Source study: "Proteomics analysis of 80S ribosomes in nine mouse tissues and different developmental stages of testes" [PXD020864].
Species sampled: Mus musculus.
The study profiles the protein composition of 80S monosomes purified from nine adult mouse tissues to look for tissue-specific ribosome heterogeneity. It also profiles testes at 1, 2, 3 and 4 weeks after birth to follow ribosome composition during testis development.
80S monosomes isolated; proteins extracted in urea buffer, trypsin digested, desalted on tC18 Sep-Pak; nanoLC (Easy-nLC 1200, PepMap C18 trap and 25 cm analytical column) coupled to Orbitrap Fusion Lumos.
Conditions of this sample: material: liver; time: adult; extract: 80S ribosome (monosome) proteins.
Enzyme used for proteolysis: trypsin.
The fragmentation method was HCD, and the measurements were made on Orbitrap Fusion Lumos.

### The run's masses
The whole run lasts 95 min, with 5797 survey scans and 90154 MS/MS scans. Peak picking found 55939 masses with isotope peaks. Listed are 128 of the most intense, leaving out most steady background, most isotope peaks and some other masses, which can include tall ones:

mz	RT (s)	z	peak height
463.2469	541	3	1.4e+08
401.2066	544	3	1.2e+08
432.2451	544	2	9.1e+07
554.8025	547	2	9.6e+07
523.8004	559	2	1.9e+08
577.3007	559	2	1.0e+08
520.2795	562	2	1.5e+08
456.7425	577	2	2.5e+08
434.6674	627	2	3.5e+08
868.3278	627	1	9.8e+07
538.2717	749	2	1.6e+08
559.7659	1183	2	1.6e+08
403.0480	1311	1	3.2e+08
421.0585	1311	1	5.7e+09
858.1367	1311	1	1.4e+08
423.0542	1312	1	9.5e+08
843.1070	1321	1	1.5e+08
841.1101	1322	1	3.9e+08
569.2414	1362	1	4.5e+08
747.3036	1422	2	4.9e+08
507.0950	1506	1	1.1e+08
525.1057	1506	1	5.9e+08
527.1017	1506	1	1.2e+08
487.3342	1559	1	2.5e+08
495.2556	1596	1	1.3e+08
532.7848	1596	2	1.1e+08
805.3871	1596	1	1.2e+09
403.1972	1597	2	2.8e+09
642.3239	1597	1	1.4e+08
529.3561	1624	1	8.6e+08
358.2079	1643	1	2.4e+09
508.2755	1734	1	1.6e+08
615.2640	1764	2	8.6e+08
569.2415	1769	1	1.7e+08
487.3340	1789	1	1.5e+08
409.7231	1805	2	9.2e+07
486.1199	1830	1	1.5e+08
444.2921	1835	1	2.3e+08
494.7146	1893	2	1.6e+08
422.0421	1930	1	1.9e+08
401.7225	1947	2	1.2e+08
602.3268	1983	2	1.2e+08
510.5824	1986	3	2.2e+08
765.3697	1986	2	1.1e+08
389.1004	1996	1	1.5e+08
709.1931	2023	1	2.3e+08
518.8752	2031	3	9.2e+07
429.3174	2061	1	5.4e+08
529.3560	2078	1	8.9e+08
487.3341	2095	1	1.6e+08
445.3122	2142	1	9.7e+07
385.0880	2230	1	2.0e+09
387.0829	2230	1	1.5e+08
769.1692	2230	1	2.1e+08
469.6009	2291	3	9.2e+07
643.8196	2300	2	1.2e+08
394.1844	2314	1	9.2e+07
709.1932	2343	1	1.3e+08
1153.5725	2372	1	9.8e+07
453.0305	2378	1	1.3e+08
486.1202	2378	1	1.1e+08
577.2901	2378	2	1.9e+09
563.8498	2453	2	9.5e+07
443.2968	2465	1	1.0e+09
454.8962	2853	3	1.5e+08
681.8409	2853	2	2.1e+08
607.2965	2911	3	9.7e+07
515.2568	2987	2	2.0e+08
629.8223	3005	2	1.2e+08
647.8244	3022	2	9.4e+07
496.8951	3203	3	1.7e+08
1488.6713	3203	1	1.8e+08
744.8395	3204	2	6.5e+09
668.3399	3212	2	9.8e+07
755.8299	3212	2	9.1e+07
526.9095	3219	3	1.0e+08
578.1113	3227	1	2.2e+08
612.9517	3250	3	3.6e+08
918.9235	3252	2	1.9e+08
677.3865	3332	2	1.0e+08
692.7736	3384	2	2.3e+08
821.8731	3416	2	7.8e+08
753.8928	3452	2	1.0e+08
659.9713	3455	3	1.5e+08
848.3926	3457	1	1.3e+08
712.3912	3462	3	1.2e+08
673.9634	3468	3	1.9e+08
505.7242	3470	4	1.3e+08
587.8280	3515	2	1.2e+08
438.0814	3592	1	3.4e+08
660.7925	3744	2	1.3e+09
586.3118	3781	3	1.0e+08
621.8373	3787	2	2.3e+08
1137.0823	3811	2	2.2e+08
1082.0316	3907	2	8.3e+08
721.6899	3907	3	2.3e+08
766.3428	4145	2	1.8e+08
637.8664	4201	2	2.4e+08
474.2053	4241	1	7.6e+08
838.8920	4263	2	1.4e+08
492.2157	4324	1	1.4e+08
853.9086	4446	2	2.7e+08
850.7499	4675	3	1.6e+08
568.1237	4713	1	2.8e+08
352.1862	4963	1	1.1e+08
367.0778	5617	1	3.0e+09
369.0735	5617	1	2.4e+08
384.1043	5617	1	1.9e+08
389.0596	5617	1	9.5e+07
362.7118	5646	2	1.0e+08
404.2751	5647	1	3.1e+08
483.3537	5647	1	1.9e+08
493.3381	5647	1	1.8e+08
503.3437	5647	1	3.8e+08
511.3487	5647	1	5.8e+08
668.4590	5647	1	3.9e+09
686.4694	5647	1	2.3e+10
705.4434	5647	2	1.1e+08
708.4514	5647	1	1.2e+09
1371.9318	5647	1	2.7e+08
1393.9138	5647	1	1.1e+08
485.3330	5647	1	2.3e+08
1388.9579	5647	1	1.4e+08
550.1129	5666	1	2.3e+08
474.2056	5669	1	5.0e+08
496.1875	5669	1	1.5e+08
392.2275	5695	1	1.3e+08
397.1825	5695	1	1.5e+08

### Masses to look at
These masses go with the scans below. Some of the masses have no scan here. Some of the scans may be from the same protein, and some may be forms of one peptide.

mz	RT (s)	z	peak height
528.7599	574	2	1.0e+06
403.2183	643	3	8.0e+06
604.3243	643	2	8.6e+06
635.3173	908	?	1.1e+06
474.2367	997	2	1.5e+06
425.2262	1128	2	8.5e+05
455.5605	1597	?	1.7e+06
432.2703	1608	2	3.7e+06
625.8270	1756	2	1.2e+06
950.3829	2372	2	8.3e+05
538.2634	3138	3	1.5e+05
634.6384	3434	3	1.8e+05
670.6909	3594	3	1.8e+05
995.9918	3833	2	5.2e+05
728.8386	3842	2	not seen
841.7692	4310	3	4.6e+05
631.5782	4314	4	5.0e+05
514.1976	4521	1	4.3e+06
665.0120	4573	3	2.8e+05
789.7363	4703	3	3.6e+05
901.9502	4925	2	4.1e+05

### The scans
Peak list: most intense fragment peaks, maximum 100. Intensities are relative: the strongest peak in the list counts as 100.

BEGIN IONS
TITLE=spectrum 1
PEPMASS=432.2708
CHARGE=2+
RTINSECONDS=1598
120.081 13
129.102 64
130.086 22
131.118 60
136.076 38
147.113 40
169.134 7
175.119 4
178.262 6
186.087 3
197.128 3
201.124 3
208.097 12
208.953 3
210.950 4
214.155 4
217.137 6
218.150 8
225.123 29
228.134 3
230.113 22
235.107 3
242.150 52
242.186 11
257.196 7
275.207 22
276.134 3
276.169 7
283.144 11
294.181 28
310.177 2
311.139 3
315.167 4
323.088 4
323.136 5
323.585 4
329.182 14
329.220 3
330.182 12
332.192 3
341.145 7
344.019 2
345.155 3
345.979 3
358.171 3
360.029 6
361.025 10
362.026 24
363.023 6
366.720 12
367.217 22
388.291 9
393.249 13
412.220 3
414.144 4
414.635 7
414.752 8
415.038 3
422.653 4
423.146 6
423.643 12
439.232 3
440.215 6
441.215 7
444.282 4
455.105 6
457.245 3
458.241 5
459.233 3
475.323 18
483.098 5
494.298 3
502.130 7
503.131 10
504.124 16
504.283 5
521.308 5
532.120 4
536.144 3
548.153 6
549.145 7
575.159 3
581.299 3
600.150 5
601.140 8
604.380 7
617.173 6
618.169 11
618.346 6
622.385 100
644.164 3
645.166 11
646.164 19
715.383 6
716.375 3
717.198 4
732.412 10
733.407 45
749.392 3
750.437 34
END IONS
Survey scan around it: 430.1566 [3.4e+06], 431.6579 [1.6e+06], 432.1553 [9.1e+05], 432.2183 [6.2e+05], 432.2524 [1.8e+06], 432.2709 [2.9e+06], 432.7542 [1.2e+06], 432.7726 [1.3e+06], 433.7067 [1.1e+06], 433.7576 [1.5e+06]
Putative IDs:
1) LQFSLKK (very strong, 99%)
Annotation:
m/z 147.113: y1
m/z 275.207: y2
m/z 388.291: y3
m/z 475.323: y4
m/z 622.385: y5
m/z 242.150: b2
m/z 129.102: y1-H2O
m/z 130.086: y1-NH3
m/z 257.196: y2-H2O
m/z 604.380: y5-H2O
m/z 366.720: y6-H2O²⁺
m/z 367.217: y6-NH3²⁺
m/z 225.123: b2-NH3
m/z 458.241: b4-H2O
m/z 214.155: a2
m/z 329.220: int. SLK
m/z 120.081: immonium F

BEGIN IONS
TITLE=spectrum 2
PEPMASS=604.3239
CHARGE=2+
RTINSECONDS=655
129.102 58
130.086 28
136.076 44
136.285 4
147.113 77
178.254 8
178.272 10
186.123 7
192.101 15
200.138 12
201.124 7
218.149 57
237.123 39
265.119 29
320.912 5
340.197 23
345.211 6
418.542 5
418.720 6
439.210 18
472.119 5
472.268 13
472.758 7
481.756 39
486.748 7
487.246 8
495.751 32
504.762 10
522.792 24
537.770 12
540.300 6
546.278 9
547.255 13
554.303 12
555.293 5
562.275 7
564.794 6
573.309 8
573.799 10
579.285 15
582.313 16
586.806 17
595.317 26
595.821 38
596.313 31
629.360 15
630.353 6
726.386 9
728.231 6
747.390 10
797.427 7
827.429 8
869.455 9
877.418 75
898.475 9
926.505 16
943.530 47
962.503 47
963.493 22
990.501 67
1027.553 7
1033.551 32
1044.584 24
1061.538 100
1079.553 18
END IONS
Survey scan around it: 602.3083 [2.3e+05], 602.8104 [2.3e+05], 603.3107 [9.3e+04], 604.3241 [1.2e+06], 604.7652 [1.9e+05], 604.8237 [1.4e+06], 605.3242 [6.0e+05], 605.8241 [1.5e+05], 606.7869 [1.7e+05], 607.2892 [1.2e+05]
Putative IDs:
1) YTGTRPSNLAK (very strong, 99%)
Annotation:
m/z 147.113: y1
m/z 218.149: y2
m/z 629.360: y6
m/z 943.530: y9
m/z 472.268: y9²⁺
m/z 1044.584: y10
m/z 522.792: y10²⁺
m/z 265.119: b2
m/z 579.285: b5
m/z 877.418: b8
m/z 439.210: b8²⁺
m/z 990.501: b9
m/z 495.751: b9²⁺
m/z 1061.538: b10
m/z 129.102: y1-H2O
m/z 130.086: y1-NH3
m/z 200.138: y2-H2O
m/z 201.124: y2-NH3
m/z 926.505: y9-NH3
m/z 1027.553: y10-NH3
m/z 486.748: b9-H2O²⁺
m/z 487.246: b9-NH3²⁺
m/z 237.123: a2
m/z 962.503: a9
m/z 595.317: prec-H2O²⁺
m/z 136.076: immonium Y
m/z 595.821: prec-H2O²⁺+i

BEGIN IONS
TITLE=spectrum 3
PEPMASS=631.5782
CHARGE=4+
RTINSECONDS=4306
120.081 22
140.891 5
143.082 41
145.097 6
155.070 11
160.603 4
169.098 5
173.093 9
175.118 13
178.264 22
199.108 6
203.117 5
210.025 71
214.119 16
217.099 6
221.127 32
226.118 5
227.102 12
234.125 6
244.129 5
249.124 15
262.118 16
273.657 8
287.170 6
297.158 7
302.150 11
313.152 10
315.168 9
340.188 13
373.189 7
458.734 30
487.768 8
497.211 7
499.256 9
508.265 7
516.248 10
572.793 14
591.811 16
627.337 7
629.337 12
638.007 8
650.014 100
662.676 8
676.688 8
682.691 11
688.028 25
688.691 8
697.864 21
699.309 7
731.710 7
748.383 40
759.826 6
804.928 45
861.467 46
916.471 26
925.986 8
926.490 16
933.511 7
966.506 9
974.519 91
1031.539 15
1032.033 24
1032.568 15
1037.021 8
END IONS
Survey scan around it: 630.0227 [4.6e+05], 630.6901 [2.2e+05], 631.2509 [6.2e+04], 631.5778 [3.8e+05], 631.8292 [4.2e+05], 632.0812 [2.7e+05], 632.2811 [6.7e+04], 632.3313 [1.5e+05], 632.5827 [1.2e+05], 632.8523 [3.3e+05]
Putative IDs:
1) AAATFNPELITHILDGSPENTRR (very strong, 99%)
Annotation:
m/z 175.118: y1
m/z 273.657: y4²⁺
m/z 916.471: y8
m/z 458.734: y8²⁺
m/z 516.248: y9²⁺
m/z 572.793: y10²⁺
m/z 629.337: y11²⁺
m/z 697.864: y12²⁺
m/z 748.383: y13²⁺
m/z 499.256: y13³⁺
m/z 804.928: y14²⁺
m/z 861.467: y15²⁺
m/z 925.986: y16²⁺
m/z 974.519: y17²⁺
m/z 650.014: y17³⁺
m/z 1031.539: y18²⁺
m/z 688.028: y18³⁺
m/z 143.082: b2
m/z 214.119: b3
m/z 315.168: b4
m/z 297.158: b4-H2O
m/z 287.170: a4
m/z 145.097: int. AT-CO
m/z 173.093: int. AT
m/z 199.108: int. PE-CO
m/z 221.127: int. TF-CO
m/z 226.118: int. AAT-H2O
m/z 227.102: int. PE
m/z 234.125: int. FN-CO
m/z 244.129: int. AAT
m/z 249.124: int. TF
m/z 262.118: int. FN
m/z 340.188: int. PEL
m/z 120.081: immonium F
m/z 926.490: y16²⁺+i
m/z 1032.033: y18²⁺+i

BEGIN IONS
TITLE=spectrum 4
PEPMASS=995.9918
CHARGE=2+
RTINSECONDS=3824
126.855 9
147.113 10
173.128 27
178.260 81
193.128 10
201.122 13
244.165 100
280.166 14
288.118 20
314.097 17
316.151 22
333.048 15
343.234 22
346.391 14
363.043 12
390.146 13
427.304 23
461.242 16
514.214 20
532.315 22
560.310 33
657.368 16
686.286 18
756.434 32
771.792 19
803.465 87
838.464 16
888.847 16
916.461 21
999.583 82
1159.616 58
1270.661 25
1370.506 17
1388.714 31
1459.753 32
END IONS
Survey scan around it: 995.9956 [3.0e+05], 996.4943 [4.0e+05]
Putative IDs:
1) SLDSEATQC(+57.02)PVPLSYVPK (very strong, 99%)
Annotation:
m/z 147.113: y1
m/z 244.165: y2
m/z 343.234: y3
m/z 803.465: y7
m/z 999.583: y9
m/z 1159.616: y10
m/z 1388.714: y12
m/z 1459.753: y13
m/z 201.122: b2
m/z 316.151: b3
m/z 1270.661: y11-NH3
m/z 514.214: b5-H2O
m/z 686.286: b7-H2O
m/z 173.128: a2
m/z 288.118: int. SEA
m/z 390.146: int. TQC(+57.02)
m/z 560.310: int. PLSYV

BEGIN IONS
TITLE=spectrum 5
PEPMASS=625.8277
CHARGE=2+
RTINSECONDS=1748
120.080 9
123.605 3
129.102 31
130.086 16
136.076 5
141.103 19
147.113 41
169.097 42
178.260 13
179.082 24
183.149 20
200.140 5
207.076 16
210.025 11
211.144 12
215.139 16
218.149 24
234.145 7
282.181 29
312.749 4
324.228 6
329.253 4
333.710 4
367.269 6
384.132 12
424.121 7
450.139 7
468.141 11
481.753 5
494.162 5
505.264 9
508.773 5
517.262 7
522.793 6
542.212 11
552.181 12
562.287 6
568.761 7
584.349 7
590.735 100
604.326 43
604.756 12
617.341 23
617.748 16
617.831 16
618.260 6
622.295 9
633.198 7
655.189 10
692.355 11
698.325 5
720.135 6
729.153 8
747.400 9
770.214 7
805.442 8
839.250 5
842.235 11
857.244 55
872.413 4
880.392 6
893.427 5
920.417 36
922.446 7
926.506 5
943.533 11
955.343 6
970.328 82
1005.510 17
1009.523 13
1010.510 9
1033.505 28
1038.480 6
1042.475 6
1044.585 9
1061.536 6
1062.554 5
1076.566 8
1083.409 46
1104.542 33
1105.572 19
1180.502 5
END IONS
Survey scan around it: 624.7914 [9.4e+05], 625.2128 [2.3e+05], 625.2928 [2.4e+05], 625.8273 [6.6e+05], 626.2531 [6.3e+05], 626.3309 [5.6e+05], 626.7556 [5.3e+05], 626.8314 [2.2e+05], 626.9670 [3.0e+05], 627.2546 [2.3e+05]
Relative to scan 2, the neutral mass is about 43.01 Da heavier. Shared peaks include that scan's y1, y2, y9, y10 and y10²⁺. Shifted by that mass: scan 2's b5 to 622.295, b8 to 920.417, b9 to 1033.505, b10 to 1104.542.
Putative IDs:
1) (+43.01)-YTGTRPSNLAK (strong, 90%)
Annotation:
m/z 147.113: y1
m/z 218.149: y2
m/z 943.533: y9
m/z 1044.585: y10
m/z 522.793: y10²⁺
m/z 207.076: b1
m/z 622.295: b5
m/z 920.417: b8
m/z 1033.505: b9
m/z 1104.542: b10
m/z 129.102: y1-H2O
m/z 130.086: y1-NH3
m/z 200.140: y2-H2O
m/z 926.506: y9-NH3
m/z 179.082: a1
m/z 1005.510: a9
m/z 136.076: immonium Y

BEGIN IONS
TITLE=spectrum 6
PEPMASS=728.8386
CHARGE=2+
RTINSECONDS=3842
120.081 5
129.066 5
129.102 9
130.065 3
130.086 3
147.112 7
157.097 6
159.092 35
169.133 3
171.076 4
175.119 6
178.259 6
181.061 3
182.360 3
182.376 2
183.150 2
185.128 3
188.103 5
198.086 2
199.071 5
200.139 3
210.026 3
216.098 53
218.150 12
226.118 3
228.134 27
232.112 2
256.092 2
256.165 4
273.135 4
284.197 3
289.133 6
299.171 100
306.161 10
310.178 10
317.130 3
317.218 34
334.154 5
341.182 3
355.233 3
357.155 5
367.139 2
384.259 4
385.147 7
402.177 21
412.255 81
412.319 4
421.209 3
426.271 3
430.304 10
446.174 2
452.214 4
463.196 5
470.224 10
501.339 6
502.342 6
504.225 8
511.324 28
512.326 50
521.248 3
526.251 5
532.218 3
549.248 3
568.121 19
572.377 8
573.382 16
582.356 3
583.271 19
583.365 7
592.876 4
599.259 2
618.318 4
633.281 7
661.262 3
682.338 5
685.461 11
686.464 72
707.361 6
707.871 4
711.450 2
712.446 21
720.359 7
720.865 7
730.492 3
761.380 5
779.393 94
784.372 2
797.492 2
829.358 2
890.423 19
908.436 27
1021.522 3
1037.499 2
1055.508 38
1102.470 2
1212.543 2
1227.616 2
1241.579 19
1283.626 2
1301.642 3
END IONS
Putative IDs:
1) TNWFEPVGSEYK (very strong, 99%)
Annotation:
m/z 147.112: y1
m/z 310.178: y2
m/z 526.251: y4
m/z 583.271: y5
m/z 682.338: y6
m/z 779.393: y7
m/z 908.436: y8
m/z 1055.508: y9
m/z 1241.579: y10
m/z 216.098: b2
m/z 402.177: b3
m/z 549.248: b4
m/z 129.102: y1-H2O
m/z 130.086: y1-NH3
m/z 421.209: y3-H2O
m/z 761.380: y7-H2O
m/z 890.423: y8-H2O
m/z 1037.499: y9-H2O
m/z 198.086: b2-H2O
m/z 199.071: b2-NH3
m/z 385.147: b3-NH3
m/z 532.218: b4-NH3
m/z 661.262: b5-NH3
m/z 188.103: a2
m/z 521.248: a4
m/z 341.182: int. PVGS
m/z 463.196: int. WFE
m/z 470.224: int. PVGSE
m/z 120.081: immonium F
m/z 159.092: immonium W

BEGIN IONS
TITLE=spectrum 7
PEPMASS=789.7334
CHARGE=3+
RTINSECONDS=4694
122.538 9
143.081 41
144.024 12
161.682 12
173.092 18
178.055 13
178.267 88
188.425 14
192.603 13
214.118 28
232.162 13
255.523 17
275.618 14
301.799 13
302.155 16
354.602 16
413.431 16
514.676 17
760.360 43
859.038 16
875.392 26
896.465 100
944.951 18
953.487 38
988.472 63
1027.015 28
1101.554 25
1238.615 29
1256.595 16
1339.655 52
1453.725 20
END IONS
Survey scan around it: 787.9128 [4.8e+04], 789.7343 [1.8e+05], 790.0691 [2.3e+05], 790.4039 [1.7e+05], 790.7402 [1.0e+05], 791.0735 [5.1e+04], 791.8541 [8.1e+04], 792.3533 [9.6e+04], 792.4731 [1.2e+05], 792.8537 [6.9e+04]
Compared with scan 3, this peptide measures about 156.11 Da lighter. The peaks in common include that scan's b2 and b3. Shifted by that mass, divided by the ion's charge: that scan's y8 to 760.360 (y7 here), y17²⁺ to 896.465 (y16²⁺ here), y18²⁺ to 953.487 (y17²⁺ here).
Putative IDs:
1) AAATFNPELITHILDGSPENTR (very strong, 99%)
Annotation:
m/z 760.360: y7
m/z 875.392: y8
m/z 988.472: y9
m/z 1101.554: y10
m/z 1238.615: y11
m/z 1339.655: y12
m/z 896.465: y16²⁺
m/z 953.487: y17²⁺
m/z 1027.015: y18²⁺
m/z 143.081: b2
m/z 214.118: b3
m/z 173.092: int. AT

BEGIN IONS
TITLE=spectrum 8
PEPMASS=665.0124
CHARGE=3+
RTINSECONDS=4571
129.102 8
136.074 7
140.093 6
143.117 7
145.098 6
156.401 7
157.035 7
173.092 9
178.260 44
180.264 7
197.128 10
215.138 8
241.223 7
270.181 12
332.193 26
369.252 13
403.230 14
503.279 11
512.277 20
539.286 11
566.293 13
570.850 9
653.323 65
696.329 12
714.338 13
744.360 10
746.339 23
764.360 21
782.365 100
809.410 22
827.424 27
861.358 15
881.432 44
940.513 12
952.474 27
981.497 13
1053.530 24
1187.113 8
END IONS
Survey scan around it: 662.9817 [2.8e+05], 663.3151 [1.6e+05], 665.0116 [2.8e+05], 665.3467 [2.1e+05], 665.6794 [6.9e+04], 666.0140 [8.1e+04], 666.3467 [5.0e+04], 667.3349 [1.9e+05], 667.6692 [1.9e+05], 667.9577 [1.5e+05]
Putative IDs:
1) ENLNKDLLTAVESYANAK (very strong, 99%)
Annotation:
m/z 332.193: y3
m/z 403.230: y4
m/z 566.293: y5
m/z 653.323: y6
m/z 782.365: y7
m/z 881.432: y8
m/z 952.474: y9
m/z 1053.530: y10
m/z 714.338: b6
m/z 827.424: b7
m/z 940.513: b8
m/z 129.102: y1-H2O
m/z 764.360: y7-H2O
m/z 696.329: b6-H2O
m/z 809.410: b7-H2O
m/z 512.277: b9-H2O²⁺
m/z 145.098: int. TA-CO
m/z 173.092: int. TA
m/z 197.128: int. LT-H2O
m/z 215.138: int. LT
m/z 136.074: immonium Y

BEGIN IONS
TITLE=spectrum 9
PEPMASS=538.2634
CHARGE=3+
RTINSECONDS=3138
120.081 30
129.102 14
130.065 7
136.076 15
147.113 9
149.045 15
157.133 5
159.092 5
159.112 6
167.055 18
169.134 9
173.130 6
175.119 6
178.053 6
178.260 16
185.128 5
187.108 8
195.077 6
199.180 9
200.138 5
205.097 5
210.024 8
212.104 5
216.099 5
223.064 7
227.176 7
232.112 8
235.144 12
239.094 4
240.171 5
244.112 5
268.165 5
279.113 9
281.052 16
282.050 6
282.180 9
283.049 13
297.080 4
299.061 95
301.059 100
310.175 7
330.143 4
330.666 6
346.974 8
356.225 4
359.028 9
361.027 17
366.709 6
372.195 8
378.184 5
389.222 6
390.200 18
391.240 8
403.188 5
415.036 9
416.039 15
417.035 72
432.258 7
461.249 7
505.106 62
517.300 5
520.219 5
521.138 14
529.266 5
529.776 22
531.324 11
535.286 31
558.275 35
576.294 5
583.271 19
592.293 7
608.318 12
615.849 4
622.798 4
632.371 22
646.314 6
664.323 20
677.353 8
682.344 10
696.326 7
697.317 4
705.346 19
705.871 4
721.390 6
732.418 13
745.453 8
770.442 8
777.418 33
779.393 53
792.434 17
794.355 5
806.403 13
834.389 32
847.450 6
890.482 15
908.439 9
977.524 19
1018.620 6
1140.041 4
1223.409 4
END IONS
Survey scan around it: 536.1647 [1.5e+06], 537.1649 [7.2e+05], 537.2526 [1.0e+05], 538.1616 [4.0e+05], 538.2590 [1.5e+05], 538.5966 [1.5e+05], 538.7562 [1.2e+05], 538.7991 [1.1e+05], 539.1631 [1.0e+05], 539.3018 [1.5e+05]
Compared with scan 6, this peptide measures about 156.11 Da heavier. Recurring here: scan 6's y1, y2, y5, y6, y7 and y8. Shifted by that mass: scan 6's b2 to 372.195 (b3 here), b3 to 558.275 (b4 here), b4 to 705.346 (b5 here).
Putative IDs:
1) RTNWFEPVGSEYK (very strong, 99%)
Annotation:
m/z 147.113: y1
m/z 310.175: y2
m/z 583.271: y5
m/z 682.344: y6
m/z 779.393: y7
m/z 390.200: y7²⁺
m/z 908.439: y8
m/z 372.195: b3
m/z 558.275: b4
m/z 705.346: b5
m/z 834.389: b6
m/z 129.102: y1-H2O
m/z 664.323: y6-H2O
m/z 677.353: a5
m/z 120.081: immonium F
m/z 136.076: immonium Y
m/z 159.092: immonium W

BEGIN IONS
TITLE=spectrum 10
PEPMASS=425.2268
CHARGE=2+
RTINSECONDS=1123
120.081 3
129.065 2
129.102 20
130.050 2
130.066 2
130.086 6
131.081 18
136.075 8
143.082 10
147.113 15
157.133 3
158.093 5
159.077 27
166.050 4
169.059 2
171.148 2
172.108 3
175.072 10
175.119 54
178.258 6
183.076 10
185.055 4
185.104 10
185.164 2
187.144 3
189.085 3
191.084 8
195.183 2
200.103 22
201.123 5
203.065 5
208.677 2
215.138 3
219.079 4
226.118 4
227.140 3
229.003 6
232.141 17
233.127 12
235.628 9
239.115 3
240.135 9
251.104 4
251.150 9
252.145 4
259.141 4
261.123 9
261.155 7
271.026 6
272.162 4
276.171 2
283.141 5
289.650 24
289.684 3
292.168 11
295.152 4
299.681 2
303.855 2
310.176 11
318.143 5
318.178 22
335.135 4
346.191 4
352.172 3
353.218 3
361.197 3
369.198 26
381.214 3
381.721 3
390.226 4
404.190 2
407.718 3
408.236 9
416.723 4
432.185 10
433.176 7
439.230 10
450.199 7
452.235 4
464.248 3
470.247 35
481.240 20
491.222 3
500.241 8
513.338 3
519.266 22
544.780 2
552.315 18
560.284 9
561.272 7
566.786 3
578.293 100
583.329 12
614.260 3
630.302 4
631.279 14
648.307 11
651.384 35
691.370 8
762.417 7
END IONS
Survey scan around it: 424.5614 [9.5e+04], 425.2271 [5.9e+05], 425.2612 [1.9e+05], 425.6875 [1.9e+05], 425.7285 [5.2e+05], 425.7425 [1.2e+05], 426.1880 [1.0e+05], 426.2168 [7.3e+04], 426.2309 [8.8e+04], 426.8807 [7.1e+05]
Putative IDs:
1) SAIPYGNK (very strong, 99%)
Annotation:
m/z 147.113: y1
m/z 261.155: y2
m/z 318.178: y3
m/z 481.240: y4
m/z 578.293: y5
m/z 289.650: y5²⁺
m/z 691.370: y6
m/z 346.191: y6²⁺
m/z 762.417: y7
m/z 159.077: b2
m/z 272.162: b3
m/z 129.102: y1-H2O
m/z 130.086: y1-NH3
m/z 561.272: y5-NH3
m/z 131.081: a2
m/z 318.143: int. PYG
m/z 335.135: int. YGN
m/z 432.185: int. PYGN
m/z 136.075: immonium Y

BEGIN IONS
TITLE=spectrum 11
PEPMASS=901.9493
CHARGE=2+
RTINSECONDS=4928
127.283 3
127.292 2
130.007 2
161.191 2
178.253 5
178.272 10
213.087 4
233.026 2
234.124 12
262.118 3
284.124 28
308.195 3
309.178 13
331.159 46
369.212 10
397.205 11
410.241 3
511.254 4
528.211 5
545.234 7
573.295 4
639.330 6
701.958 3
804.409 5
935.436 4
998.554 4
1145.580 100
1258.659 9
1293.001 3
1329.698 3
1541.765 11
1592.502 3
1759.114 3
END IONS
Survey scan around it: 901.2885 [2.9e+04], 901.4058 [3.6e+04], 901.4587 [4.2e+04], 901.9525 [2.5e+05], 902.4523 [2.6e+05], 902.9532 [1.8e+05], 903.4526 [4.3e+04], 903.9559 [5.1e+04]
Putative IDs:
1) NFPDAIPLMGEQALMR (strong, 90%)
Annotation:
m/z 804.409: y7
m/z 935.436: y8
m/z 1145.580: y10
m/z 573.295: y10²⁺
m/z 1258.659: y11
m/z 1329.698: y12
m/z 1541.765: y14
m/z 262.118: b2
m/z 545.234: b5
m/z 528.211: b5-NH3
m/z 234.124: a2
m/z 213.087: int. PD
m/z 284.124: int. PDA
m/z 397.205: int. PDAI

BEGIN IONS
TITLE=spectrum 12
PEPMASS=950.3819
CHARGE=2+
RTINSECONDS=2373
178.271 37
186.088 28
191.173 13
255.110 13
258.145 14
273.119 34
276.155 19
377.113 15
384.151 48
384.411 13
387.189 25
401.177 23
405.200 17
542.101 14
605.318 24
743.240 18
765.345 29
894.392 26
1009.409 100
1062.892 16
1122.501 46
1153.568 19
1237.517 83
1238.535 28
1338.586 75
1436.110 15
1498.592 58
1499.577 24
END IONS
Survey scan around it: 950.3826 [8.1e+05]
Putative IDs:
1) ESGQC(+57.02)TDIDEC(+57.02)SLEEK (very strong, 99%)
Annotation:
m/z 276.155: y2
m/z 405.200: y3
m/z 605.318: y5
m/z 765.345: y6
m/z 894.392: y7
m/z 1009.409: y8
m/z 1122.501: y9
m/z 1237.517: y10
m/z 1338.586: y11
m/z 1498.592: y12
m/z 258.145: y2-H2O
m/z 387.189: y3-H2O
m/z 384.151: b4-H2O
m/z 186.088: int. GQ
m/z 255.110: int. SGQ-H2O
m/z 273.119: int. SGQ
m/z 377.113: int. C(+57.02)TD

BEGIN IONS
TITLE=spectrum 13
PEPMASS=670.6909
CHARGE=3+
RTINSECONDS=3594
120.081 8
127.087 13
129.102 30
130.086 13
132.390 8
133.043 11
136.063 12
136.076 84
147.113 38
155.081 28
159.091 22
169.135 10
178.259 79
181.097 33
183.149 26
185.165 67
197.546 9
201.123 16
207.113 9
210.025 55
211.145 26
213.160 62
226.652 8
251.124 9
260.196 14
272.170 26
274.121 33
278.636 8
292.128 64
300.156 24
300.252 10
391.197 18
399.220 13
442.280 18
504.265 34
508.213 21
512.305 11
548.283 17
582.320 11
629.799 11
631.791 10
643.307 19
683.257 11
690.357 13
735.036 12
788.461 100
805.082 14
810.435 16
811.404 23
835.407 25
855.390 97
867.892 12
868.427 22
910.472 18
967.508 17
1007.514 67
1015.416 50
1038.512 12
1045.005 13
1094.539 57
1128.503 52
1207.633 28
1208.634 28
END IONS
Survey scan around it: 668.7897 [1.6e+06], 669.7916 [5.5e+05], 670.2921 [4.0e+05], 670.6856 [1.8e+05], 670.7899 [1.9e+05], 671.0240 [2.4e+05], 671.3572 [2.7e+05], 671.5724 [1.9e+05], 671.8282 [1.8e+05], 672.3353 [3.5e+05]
Putative IDs:
1) YQVIEGIISPVNDSYGKK (very strong, 99%)
Annotation:
m/z 147.113: y1
m/z 582.320: y5
m/z 811.404: y7
m/z 910.472: y8
m/z 1007.514: y9
m/z 504.265: y9²⁺
m/z 1094.539: y10
m/z 1207.633: y11
m/z 810.435: y15²⁺
m/z 292.128: b2
m/z 391.197: b3
m/z 690.357: b6
m/z 129.102: y1-H2O
m/z 130.086: y1-NH3
m/z 274.121: b2-H2O
m/z 300.156: int. IEG
m/z 399.220: int. VIEG
m/z 136.076: immonium Y
m/z 1208.634: y11+i

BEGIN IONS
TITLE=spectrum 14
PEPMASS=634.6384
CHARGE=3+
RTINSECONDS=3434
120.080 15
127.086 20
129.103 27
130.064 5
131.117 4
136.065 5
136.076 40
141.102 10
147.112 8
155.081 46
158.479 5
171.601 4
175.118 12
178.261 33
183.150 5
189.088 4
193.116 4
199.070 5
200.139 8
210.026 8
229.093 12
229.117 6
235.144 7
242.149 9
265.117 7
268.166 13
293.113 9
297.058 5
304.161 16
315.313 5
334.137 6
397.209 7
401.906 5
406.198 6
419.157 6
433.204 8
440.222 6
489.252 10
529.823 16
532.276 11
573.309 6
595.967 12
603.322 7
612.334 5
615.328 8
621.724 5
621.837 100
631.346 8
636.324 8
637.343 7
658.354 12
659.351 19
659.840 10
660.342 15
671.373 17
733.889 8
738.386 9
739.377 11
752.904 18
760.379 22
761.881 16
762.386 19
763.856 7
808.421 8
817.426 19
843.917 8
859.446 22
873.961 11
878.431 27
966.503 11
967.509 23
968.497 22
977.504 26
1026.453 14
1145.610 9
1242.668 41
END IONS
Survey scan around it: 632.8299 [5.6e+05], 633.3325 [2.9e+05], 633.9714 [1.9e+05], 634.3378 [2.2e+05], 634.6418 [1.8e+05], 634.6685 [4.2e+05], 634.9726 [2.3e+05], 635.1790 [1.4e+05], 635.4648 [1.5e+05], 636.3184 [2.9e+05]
Putative IDs:
1) ESYGFNNIVGYPKEER (very strong, 99%)
Annotation:
m/z 175.118: y1
m/z 304.161: y2
m/z 433.204: y3
m/z 658.354: y5
m/z 878.431: y7
m/z 977.504: y8
m/z 489.252: y8²⁺
m/z 659.840: y11²⁺
m/z 761.881: y13²⁺
m/z 199.070: b2-H2O
m/z 419.157: b4-H2O
m/z 189.088: a2
m/z 120.080: immonium F
m/z 136.076: immonium Y
m/z 660.342: y11²⁺+i
m/z 762.386: y13²⁺+i
Probable co-eluting peptide: GPLEYVPSAKVEVVEER/3 at m/z 634.34, with b2 155.081, b3 268.166, b4 397.209, y6 760.379, y7 859.446, y10 1145.610, y11 1242.668

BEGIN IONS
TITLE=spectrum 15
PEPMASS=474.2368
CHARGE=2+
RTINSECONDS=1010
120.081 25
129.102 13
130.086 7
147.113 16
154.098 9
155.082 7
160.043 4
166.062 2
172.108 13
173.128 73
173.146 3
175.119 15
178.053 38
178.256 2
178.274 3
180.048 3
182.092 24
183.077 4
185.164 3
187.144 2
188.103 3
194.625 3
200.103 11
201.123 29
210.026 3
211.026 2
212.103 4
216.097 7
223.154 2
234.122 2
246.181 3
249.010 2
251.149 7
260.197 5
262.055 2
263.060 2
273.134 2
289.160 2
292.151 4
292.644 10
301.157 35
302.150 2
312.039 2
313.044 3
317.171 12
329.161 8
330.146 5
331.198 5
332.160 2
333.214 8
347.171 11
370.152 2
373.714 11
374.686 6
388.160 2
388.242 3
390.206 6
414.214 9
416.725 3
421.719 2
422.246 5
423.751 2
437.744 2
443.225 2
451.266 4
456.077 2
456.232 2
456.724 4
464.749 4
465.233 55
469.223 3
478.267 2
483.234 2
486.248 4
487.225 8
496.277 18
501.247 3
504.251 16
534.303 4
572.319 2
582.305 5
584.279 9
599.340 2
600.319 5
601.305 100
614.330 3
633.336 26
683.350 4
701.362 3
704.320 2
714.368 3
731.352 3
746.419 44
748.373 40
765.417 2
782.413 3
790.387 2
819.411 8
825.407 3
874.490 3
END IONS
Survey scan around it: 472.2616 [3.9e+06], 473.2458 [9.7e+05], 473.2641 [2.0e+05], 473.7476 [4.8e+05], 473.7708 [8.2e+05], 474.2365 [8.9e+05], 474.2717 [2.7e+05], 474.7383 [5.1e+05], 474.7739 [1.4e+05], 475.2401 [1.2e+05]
Putative IDs:
1) QAFPNTNR (very strong, 99%)
Annotation:
m/z 175.119: y1
m/z 289.160: y2
m/z 390.206: y3
m/z 504.251: y4
m/z 601.305: y5
m/z 301.157: y5²⁺
m/z 748.373: y6
m/z 374.686: y6²⁺
m/z 819.411: y7
m/z 200.103: b2
m/z 347.171: b3
m/z 486.248: y4-H2O
m/z 487.225: y4-NH3
m/z 584.279: y5-NH3
m/z 292.151: y5-H2O²⁺
m/z 292.644: y5-NH3²⁺
m/z 731.352: y6-NH3
m/z 182.092: b2-H2O
m/z 183.077: b2-NH3
m/z 329.161: b3-H2O
m/z 330.146: b3-NH3
m/z 172.108: a2
m/z 465.233: prec-H2O²⁺
m/z 188.103: int. NT-CO
m/z 212.103: int. PN
m/z 216.097: int. NT
m/z 120.081: immonium F
Probable co-eluting peptide: TVIHYSVK/2 at m/z 473.77, with y1 147.113, b2 201.123, y2 246.181, y3 333.214, b4 451.266, y4 496.277, b5 614.330, y5 633.336, b6 701.362, y6 746.419

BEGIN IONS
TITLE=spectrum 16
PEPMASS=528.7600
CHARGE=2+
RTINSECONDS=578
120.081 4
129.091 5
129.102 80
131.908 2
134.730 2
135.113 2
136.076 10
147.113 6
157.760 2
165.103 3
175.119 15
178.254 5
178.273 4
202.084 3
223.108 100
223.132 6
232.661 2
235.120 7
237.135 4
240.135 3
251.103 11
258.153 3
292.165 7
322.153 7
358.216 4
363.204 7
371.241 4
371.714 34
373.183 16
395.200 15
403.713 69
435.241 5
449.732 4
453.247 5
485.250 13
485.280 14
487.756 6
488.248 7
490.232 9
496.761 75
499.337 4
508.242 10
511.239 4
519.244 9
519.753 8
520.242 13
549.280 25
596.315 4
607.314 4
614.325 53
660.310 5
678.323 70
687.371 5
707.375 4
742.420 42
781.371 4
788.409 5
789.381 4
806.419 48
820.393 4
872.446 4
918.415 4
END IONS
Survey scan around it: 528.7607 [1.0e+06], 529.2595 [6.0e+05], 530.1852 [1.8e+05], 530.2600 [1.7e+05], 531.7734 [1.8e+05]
Putative IDs:
1) SYKENIM(+15.99)R (very strong, 99%)
Annotation:
m/z 175.119: y1
m/z 322.153: y2
m/z 435.241: y3
m/z 549.280: y4
m/z 678.323: y5
m/z 806.419: y6
m/z 403.713: y6²⁺
m/z 485.250: y7²⁺
m/z 251.103: b2
m/z 508.242: b4
m/z 371.241: y3-CH4SO
m/z 485.280: y4-CH4SO
m/z 614.325: y5-CH4SO
m/z 660.310: y5-H2O
m/z 742.420: y6-CH4SO
m/z 788.409: y6-H2O
m/z 789.381: y6-NH3
m/z 371.714: y6-CH4SO²⁺
m/z 395.200: y6-NH3²⁺
m/z 453.247: y7-CH4SO²⁺
m/z 490.232: b4-H2O
m/z 223.108: a2
m/z 496.761: prec-CH4SO²⁺
m/z 519.753: prec-H2O²⁺
m/z 520.242: prec-NH3²⁺
m/z 292.165: int. YK
m/z 136.076: immonium Y

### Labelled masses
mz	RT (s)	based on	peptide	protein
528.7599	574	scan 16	SYKENIM(+15.99)R	Ugt1a1 (or a close relative)
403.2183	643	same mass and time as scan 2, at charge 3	YTGTRPSNLAK	Ugt1a1 (or a close relative)
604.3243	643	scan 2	YTGTRPSNLAK	Ugt1a1 (or a close relative)
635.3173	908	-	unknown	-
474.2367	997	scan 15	QAFPNTNR	Eef1g
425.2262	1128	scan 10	SAIPYGNK	Kmo
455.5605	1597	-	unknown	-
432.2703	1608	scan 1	LQFSLKK	Btf3
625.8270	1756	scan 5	(+43.01)-YTGTRPSNLAK	Ugt1a1 (or a close relative)
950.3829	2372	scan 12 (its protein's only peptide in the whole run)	ESGQC(+57.02)TDIDEC(+57.02)SLEEK	Creld2 (rests on one peptide)
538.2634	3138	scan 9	RTNWFEPVGSEYK	Dmgdh
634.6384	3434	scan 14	ESYGFNNIVGYPKEER	Dmgdh
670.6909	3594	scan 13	YQVIEGIISPVNDSYGKK	Nmnat3
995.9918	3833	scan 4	SLDSEATQC(+57.02)PVPLSYVPK	Ugt1a1
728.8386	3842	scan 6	TNWFEPVGSEYK	Dmgdh
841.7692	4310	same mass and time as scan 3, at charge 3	AAATFNPELITHILDGSPENTRR	Acox1
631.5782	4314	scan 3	AAATFNPELITHILDGSPENTRR	Acox1
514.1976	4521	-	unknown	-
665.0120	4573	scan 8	ENLNKDLLTAVESYANAK	Kmo
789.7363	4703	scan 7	AAATFNPELITHILDGSPENTR	Acox1
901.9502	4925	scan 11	NFPDAIPLMGEQALMR	Kmo

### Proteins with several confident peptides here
- Scans 2, 4, 5 and 16: 3 peptides of UDP-glucuronosyltransferase 1A1 (Ugt1a1, Q63886). These scans cover residues 180-197, 339-349 and 437-444 of its 535 residues. 2 of the peptides could also come from a close relative.
- Scans 3 and 7: 2 peptides of Peroxisomal acyl-coenzyme A oxidase 1 (Acox1, Q9R0H0). These scans cover residues 10-32 of its 661 residues.
- Scans 6, 9 and 14: 3 peptides of Dimethylglycine dehydrogenase, mitochondrial (Dmgdh, Q9DBT9). These scans cover residues 440-455 and 504-516 of its 869 residues.
- Scans 8, 10 and 11: 3 peptides of Kynurenine 3-monooxygenase (Kmo, Q91WN4). These scans cover residues 95-102, 112-129 and 260-275 of its 479 residues.